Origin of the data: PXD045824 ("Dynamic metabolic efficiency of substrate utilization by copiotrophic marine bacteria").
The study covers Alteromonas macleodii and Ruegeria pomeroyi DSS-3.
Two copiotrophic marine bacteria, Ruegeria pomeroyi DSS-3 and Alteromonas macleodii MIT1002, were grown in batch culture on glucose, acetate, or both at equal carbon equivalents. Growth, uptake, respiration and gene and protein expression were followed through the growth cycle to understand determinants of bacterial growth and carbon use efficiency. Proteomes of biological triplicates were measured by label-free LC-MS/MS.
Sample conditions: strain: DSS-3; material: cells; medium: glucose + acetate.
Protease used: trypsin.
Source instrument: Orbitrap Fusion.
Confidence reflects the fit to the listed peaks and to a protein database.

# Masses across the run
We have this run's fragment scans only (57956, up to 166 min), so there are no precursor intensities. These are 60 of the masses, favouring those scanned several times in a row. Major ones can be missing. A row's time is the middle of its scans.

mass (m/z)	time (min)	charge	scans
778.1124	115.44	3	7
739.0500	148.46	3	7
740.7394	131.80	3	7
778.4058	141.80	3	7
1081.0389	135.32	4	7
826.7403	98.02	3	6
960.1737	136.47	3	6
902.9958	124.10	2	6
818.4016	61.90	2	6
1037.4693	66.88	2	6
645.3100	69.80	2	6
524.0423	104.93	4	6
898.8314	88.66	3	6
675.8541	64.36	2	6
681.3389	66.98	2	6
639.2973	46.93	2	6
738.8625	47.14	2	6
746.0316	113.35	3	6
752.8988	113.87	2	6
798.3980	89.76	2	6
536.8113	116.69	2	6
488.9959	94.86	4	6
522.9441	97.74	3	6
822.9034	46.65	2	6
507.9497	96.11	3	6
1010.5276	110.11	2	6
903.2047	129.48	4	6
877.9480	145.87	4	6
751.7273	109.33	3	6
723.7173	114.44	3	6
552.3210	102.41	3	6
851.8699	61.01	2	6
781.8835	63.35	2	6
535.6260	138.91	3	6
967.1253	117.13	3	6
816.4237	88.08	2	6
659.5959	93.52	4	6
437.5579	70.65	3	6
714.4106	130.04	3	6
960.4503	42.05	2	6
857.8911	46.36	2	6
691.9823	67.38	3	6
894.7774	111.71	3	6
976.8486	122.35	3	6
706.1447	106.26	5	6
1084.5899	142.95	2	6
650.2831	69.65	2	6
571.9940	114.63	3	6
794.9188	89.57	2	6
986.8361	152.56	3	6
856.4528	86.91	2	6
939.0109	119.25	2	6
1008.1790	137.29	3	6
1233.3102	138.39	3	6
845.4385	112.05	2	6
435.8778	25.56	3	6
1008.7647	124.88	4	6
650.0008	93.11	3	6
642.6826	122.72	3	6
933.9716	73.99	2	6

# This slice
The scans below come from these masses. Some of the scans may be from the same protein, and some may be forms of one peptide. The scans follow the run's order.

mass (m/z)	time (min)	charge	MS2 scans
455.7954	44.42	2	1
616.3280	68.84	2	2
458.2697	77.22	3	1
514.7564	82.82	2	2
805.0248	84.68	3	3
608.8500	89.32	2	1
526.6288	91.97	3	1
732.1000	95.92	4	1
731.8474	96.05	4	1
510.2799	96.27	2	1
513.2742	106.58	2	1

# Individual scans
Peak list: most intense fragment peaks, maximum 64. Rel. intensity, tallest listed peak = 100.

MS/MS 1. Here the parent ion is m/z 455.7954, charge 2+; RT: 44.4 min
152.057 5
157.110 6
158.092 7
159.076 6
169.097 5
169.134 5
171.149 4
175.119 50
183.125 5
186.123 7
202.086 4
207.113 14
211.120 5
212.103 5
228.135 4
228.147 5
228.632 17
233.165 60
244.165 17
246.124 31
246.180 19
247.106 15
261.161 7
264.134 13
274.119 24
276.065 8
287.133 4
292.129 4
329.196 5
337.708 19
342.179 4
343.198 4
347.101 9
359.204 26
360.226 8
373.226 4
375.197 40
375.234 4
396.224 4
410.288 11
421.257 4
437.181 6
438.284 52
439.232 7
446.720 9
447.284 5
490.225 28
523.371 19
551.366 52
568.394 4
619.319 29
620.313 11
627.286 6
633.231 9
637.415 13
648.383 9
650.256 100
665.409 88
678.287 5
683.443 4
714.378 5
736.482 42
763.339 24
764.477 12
What each peak is: 246.180 is y2, 360.226 is y3, 683.443 is y6, 228.147 is b2, 438.284 is b4, 551.366 is b5, 665.409 is b6, 764.477 is b7, 343.198 is y3-NH3, 211.120 is b2-NH3, 421.257 is b4-NH3, 648.383 is b6-NH3, 410.288 is a4, 523.371 is a5, 637.415 is a6, 736.482 is a7, 447.284 is precursor-NH3^2+
Candidates, best first:
* RAPLLNVK (99%)
Protein: Uncharacterized protein (SPO3322, Q5LN90)
Further peaks fit a co-eluting peptide: FLC[+57.0215]DAER, 2+, precursor 455.71. Ions: 175.119 is y1, 261.161 is b2, 375.197 is y3, 490.225 is y4, 650.256 is y5, 763.339 is y6

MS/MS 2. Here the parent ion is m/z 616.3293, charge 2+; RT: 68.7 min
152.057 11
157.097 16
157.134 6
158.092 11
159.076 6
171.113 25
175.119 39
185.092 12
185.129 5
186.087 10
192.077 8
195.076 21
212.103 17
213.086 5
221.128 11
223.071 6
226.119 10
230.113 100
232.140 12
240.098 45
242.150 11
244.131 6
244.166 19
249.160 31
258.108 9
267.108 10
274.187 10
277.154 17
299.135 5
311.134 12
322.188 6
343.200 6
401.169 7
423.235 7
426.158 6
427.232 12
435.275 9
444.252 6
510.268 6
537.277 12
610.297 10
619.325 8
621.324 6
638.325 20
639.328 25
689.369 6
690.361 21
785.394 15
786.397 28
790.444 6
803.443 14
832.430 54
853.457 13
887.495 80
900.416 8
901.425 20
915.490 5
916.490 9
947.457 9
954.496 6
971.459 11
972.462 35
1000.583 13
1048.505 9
What each peak is: 175.119 is y1, 619.325 is y5, 690.361 is y6, 803.443 is y7, 186.087 is b2, 158.092 is a2
Candidates, best first:
* NADKLAAMIER (90%)
Protein: Uncharacterized protein (SPO3322, Q5LN90)
Further peaks fit a co-eluting peptide: EQADFTNTFR, 2+, precursor 614.78. Ions: 258.108 is b2, 322.188 is y2, 423.235 is y3, 537.277 is y4, 638.325 is y5, 785.394 is y6, 900.416 is y7, 971.459 is y8

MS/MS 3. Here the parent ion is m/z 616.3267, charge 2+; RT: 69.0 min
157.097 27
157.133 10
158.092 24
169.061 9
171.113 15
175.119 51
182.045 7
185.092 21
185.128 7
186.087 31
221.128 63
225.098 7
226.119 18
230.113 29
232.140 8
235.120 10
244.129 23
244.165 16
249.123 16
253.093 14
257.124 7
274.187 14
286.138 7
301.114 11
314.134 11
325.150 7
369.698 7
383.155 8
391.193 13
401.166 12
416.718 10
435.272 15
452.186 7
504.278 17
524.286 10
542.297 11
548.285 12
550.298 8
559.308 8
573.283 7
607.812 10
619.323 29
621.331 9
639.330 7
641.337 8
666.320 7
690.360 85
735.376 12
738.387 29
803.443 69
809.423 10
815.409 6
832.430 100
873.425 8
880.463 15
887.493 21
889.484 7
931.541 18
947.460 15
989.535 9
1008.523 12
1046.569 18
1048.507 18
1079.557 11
Same precursor as scan 2 and at about the same time. The peaks in common include that scan's b2, y1, y5, y6 and y7.
What each peak is: 175.119 is y1, 548.285 is y4, 619.323 is y5, 690.360 is y6, 803.443 is y7, 931.541 is y8, 1046.569 is y9, 559.308 is y10^2+, 186.087 is b2, 301.114 is b3, 542.297 is b5, 815.409 is b8, 550.298 is y10-H2O^2+, 169.061 is b2-NH3, 524.286 is b5-H2O, 158.092 is a2, 607.812 is precursor-NH3^2+
Candidates, best first:
* NADKLAAMIER (99%)
Protein: Uncharacterized protein (SPO3322, Q5LN90)
Further peaks fit a co-eluting peptide: TFAADHGLTTIDHAQAAPHLSER, 4+, precursor 615.56. Ions: 249.123 is b2, 391.193 is y3, 504.278 is y4, 641.337 is y5, 738.387 is y6, 809.423 is y7, 880.463 is y8, 1008.523 is y9, 1079.557 is y10

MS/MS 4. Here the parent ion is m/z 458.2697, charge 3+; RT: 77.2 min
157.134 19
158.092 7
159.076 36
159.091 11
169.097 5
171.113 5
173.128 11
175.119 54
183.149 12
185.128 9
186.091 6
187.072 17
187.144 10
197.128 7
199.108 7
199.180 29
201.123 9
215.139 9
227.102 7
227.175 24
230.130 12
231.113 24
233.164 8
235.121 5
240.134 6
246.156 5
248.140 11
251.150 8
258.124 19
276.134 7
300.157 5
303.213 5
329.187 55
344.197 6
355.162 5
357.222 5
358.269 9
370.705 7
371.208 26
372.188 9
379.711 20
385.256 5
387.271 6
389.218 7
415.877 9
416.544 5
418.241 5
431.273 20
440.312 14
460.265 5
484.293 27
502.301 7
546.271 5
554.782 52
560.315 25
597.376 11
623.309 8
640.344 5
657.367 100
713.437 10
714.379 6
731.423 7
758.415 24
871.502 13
What each peak is: 175.119 is y1, 303.213 is y2, 431.273 is y3, 560.315 is y4, 657.367 is y5, 329.187 is y5^2+, 758.415 is y6, 379.711 is y6^2+, 871.502 is y7, 276.134 is b2, 389.218 is b3, 502.301 is b4, 158.092 is y1-NH3, 640.344 is y5-NH3, 370.705 is y6-H2O^2+, 258.124 is b2-H2O, 371.208 is b3-H2O, 372.188 is b3-NH3, 484.293 is b4-H2O, 597.376 is b5-H2O, 248.140 is a2, 171.113 is int(TP-CO), 187.144 is int(LT-CO), 197.128 is int(LT-H2O), 199.108 is int(TP), 199.180 is int(IL-CO), 215.139 is int(LT), 227.102 is int(PE), 227.175 is int(IL), 355.162 is int(PEQ)
Candidates, best first:
* QFILLTPEQKR (99%)
Protein: Uncharacterized protein (SPO3322, Q5LN90)

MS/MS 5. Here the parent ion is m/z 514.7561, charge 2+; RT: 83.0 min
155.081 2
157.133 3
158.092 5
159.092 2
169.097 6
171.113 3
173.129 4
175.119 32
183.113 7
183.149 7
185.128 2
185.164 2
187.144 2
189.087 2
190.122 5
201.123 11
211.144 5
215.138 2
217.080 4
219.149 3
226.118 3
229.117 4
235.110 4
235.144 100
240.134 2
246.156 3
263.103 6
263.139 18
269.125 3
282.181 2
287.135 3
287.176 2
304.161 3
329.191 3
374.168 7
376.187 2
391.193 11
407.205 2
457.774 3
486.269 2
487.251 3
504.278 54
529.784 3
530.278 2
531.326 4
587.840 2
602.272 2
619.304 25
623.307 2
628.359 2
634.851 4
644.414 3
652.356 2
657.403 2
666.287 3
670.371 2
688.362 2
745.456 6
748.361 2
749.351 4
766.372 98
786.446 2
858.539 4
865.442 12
What each peak is: 175.119 is y1, 304.161 is y2, 391.193 is y3, 504.278 is y4, 619.304 is y5, 766.372 is y6, 865.442 is y7, 263.139 is b2, 158.092 is y1-NH3, 287.135 is y2-NH3, 374.168 is y3-NH3, 486.269 is y4-H2O, 487.251 is y4-NH3, 602.272 is y5-NH3, 748.361 is y6-H2O, 749.351 is y6-NH3, 235.144 is a2, 173.129 is int(LS-CO), 183.113 is int(LS-H2O), 189.087 is int(SE-CO), 201.123 is int(LS), 217.080 is int(SE), 229.117 is int(DL), 263.103 is int(FD), 376.187 is int(FDL)
Candidates, best first:
* YVFDLSER (99%)
Protein: Uncharacterized protein (SPO3322, Q5LN90)

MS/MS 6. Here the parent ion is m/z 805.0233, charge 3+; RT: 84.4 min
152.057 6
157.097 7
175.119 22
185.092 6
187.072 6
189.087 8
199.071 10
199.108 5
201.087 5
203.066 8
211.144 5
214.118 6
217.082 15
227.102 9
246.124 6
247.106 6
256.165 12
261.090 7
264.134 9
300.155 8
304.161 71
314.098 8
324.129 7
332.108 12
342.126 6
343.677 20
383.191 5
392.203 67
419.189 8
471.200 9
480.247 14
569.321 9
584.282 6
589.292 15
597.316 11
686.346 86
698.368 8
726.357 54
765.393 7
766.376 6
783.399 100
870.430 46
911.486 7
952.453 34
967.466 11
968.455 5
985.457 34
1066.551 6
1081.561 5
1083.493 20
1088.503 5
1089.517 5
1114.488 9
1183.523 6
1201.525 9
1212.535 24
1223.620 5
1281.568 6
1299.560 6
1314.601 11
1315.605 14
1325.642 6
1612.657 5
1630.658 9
What each peak is: 175.119 is y1, 304.161 is y2, 419.189 is y3, 589.292 is y5, 686.346 is y6, 343.677 is y6^2+, 783.399 is y7, 392.203 is y7^2+, 870.430 is y8, 985.457 is y9, 1201.525 is y11, 256.165 is b3, 597.316 is b6, 726.357 is b7, 952.453 is b9, 1083.493 is b10, 1212.535 is b11, 1299.560 is b12, 1630.658 is b15, 765.393 is y7-H2O, 766.376 is y7-NH3, 1183.523 is y11-H2O, 1612.657 is b15-H2O, 569.321 is a6, 157.097 is int(SP-CO), 185.092 is int(SP), 189.087 is int(ES-CO), 199.071 is int(ES-H2O), 199.108 is int(EP-CO), 203.066 is int(DS), 217.082 is int(ES), 227.102 is int(EP), 261.090 is int(EM), 314.098 is int(SED-H2O), 324.129 is int(GHE), 332.108 is int(SED), 383.191 is int(PGLD), 471.200 is int(FGHE), 480.247 is int(PPGLD)
Candidates, best first:
* AALFGHEPEMESEDSPPGLDER (99%)
Protein: Uncharacterized protein (SPO3322, Q5LN90)

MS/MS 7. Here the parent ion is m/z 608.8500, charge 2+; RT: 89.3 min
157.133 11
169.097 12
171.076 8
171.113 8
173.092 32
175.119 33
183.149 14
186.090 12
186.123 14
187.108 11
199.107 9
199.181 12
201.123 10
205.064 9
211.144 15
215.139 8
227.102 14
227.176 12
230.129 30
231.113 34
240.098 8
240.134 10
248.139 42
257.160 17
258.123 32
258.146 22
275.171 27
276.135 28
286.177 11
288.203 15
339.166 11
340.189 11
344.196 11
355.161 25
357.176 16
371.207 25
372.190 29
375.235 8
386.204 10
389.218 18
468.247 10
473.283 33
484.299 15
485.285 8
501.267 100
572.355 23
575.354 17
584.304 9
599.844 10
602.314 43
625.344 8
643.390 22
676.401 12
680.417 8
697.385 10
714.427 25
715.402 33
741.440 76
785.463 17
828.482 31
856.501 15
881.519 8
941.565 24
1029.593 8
Relative to scan 4, this peptide measures about 156.10 Da lighter. Shared peaks include that scan's b2 and b3. Shifted by that mass: that scan's y3 to 275.171 (y2 here), y5 to 501.267 (y4 here), y6 to 602.314 (y5 here), y7 to 715.402 (y6 here).
What each peak is: 275.171 is y2, 501.267 is y4, 602.314 is y5, 715.402 is y6, 828.482 is y7, 941.565 is y8, 276.135 is b2, 389.218 is b3, 257.160 is y2-H2O, 258.146 is y2-NH3, 386.204 is y3-H2O, 584.304 is y5-H2O, 697.385 is y6-H2O, 258.123 is b2-H2O, 371.207 is b3-H2O, 372.190 is b3-NH3, 248.139 is a2, 599.844 is precursor-H2O^2+, 171.113 is int(TP-CO), 199.107 is int(TP), 199.181 is int(IL-CO), 215.139 is int(LT), 227.102 is int(PE), 227.176 is int(IL), 355.161 is int(PEQ)
Candidates, best first:
* QFILLTPEQK (99%)
Protein: Uncharacterized protein (SPO3322, Q5LN90)

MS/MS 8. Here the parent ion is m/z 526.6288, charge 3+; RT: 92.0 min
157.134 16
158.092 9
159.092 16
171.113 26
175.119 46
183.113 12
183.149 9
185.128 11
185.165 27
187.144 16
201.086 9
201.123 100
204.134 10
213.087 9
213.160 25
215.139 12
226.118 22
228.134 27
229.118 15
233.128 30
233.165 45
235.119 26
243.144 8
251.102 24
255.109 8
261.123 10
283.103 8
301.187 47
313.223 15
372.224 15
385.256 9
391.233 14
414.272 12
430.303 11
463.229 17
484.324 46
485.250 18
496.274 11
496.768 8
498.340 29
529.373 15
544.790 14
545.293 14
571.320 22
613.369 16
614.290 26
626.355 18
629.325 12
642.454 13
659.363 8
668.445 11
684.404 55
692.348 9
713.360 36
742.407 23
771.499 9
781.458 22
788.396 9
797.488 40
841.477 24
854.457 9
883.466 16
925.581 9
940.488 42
What each peak is: 175.119 is y1, 484.324 is y4, 613.369 is y5, 684.404 is y6, 797.488 is y7, 925.581 is y8, 659.363 is y11^2+, 158.092 is y1-NH3, 233.165 is a2, 313.223 is int(KLA)
Candidates, best first:
* FLDYNKLAEPIVR (99%)
Protein: Uncharacterized protein (SPO3322, Q5LN90)
Further peaks fit a co-eluting peptide: VLVLEDIPR, 2+, precursor 527.32. Ions: 213.160 is b2, 385.256 is y3, 629.325 is y5, 742.407 is y6, 841.477 is y7

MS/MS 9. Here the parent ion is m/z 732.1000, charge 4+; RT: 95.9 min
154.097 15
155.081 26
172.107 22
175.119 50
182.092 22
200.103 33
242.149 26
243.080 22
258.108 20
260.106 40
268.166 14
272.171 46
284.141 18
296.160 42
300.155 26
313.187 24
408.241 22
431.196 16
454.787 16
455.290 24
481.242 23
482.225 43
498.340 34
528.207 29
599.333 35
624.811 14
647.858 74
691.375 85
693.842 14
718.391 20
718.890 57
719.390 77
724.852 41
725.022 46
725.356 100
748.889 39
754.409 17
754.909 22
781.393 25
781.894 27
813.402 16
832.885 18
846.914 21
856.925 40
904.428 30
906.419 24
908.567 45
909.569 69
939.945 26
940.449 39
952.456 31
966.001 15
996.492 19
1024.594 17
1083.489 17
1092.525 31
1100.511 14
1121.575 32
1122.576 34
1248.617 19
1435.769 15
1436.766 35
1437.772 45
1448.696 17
What each peak is: 175.119 is y1, 408.241 is y6^2+, 599.333 is y10^2+, 647.858 is y11^2+, 691.375 is y12^2+, 748.889 is y13^2+, 813.402 is y14^2+, 856.925 is y15^2+, 952.456 is b9, 1083.489 is b10, 268.166 is int(PGL)
Candidates, best first:
* AALFGHEPEMESEDSPPGLDERLIER as its M+1 isotope (90%)
Protein: Uncharacterized protein (SPO3322, Q5LN90)

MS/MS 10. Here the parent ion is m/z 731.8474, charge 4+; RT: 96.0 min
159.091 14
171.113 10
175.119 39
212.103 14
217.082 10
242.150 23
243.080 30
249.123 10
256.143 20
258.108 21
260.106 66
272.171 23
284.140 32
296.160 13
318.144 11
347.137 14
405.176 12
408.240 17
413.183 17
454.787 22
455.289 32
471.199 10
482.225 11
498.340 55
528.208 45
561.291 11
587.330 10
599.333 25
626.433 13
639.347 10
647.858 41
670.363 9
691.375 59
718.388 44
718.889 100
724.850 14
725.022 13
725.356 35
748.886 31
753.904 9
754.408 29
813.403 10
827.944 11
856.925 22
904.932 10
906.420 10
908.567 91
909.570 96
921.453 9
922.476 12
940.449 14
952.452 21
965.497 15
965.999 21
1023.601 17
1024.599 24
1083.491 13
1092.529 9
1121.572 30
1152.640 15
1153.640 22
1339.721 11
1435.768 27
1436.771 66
Relative to scan 6, the neutral mass is about 511.31 Da heavier. The peaks in common include scan 6's b9, b10 and y1. Shifted by that mass, divided by the ion's charge: that scan's y6^2+ to 599.333 (y10^2+ here), y7^2+ to 647.858 (y11^2+ here).
What each peak is: 175.119 is y1, 408.240 is y6^2+, 599.333 is y10^2+, 647.858 is y11^2+, 691.375 is y12^2+, 748.886 is y13^2+, 813.403 is y14^2+, 856.925 is y15^2+, 921.453 is y16^2+, 952.452 is b9, 1083.491 is b10, 639.347 is y11-NH3^2+
Candidates, best first:
* AALFGHEPEMESEDSPPGLDERLIER (90%)
Protein: Uncharacterized protein (SPO3322, Q5LN90)

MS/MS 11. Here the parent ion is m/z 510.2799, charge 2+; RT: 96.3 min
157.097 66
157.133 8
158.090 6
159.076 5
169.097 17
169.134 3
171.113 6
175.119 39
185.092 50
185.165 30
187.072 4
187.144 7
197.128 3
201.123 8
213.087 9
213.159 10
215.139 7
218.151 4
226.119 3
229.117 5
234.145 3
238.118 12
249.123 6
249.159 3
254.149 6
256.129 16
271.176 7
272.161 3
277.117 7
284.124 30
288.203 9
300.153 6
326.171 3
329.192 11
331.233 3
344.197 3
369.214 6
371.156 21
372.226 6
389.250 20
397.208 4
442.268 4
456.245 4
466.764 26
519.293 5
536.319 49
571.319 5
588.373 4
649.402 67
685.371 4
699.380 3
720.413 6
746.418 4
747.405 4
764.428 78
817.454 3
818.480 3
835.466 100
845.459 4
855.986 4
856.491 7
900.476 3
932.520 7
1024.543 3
What each peak is: 175.119 is y1, 288.203 is y2, 389.250 is y3, 536.319 is y4, 649.402 is y5, 764.428 is y6, 835.466 is y7, 932.520 is y8, 466.764 is y8^2+, 185.092 is b2, 256.129 is b3, 371.156 is b4, 158.090 is y1-NH3, 271.176 is y2-NH3, 372.226 is y3-NH3, 519.293 is y4-NH3, 746.418 is y6-H2O, 747.405 is y6-NH3, 817.454 is y7-H2O, 238.118 is b3-H2O, 157.097 is a2, 159.076 is int(AD-CO), 169.097 is int(PA), 187.072 is int(AD), 187.144 is int(TL-CO), 197.128 is int(TL-H2O), 201.123 is int(DL-CO), 215.139 is int(TL), 229.117 is int(DL), 249.123 is int(FT), 284.124 is int(PAD), 300.153 is int(ADL), 397.208 is int(PADL)
Candidates, best first:
* SPADLFTLR (99%)
Protein: Uncharacterized protein (SPO3322, Q5LN90)

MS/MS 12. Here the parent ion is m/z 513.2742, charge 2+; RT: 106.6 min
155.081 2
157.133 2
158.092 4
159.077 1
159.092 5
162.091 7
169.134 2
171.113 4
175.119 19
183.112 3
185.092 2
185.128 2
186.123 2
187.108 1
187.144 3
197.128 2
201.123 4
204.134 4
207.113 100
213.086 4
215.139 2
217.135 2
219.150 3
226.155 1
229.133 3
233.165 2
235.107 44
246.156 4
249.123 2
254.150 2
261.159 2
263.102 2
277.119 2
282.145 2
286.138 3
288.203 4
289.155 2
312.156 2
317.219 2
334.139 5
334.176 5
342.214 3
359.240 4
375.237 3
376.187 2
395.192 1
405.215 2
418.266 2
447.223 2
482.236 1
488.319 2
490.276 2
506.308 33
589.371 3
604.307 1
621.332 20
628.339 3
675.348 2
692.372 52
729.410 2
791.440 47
What each peak is: 175.119 is y1, 246.156 is y2, 359.240 is y3, 506.308 is y4, 621.332 is y5, 692.372 is y6, 791.440 is y7, 235.107 is b2, 334.176 is b3, 405.215 is b4, 158.092 is y1-NH3, 342.214 is y3-NH3, 604.307 is y5-NH3, 675.348 is y6-NH3, 207.113 is a2, 157.133 is int(LA-CO), 171.113 is int(VA), 185.128 is int(LA), 233.165 is int(FL-CO), 261.159 is int(FL), 263.102 is int(DF), 286.138 is int(VAD), 334.139 is int(ADF), 376.187 is int(DFL), 447.223 is int(ADFL)
Candidates, best first:
* SFVADFLAR (99%)
Protein: Uncharacterized protein (SPO3322, Q5LN90)

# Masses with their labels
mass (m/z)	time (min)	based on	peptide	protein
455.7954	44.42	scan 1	RAPLLNVK	Uncharacterized protein (Q5LN90)
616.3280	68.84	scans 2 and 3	NADKLAAMIER	Uncharacterized protein (Q5LN90)
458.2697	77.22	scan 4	QFILLTPEQKR	Uncharacterized protein (Q5LN90)
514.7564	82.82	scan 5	YVFDLSER	Uncharacterized protein (Q5LN90)
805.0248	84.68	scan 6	AALFGHEPEMESEDSPPGLDER	Uncharacterized protein (Q5LN90)
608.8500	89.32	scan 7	QFILLTPEQK	Uncharacterized protein (Q5LN90)
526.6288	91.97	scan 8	FLDYNKLAEPIVR	Uncharacterized protein (Q5LN90)
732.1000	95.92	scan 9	AALFGHEPEMESEDSPPGLDERLIER as its M+1 isotope	Uncharacterized protein (Q5LN90)
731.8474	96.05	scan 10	AALFGHEPEMESEDSPPGLDERLIER	Uncharacterized protein (Q5LN90)
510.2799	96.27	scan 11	SPADLFTLR	Uncharacterized protein (Q5LN90)
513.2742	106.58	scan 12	SFVADFLAR	Uncharacterized protein (Q5LN90)

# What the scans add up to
- Scans 1, 2, 3, 4, 5, 6, 7, 8, 9, 10, 11 and 12: 10 peptides of Uncharacterized protein (SPO3322, Q5LN90). These scans cover residues 72-89, 130-138, 153-163, 241-248, 254-266, 395-403 and 414-439 of its 449 residues.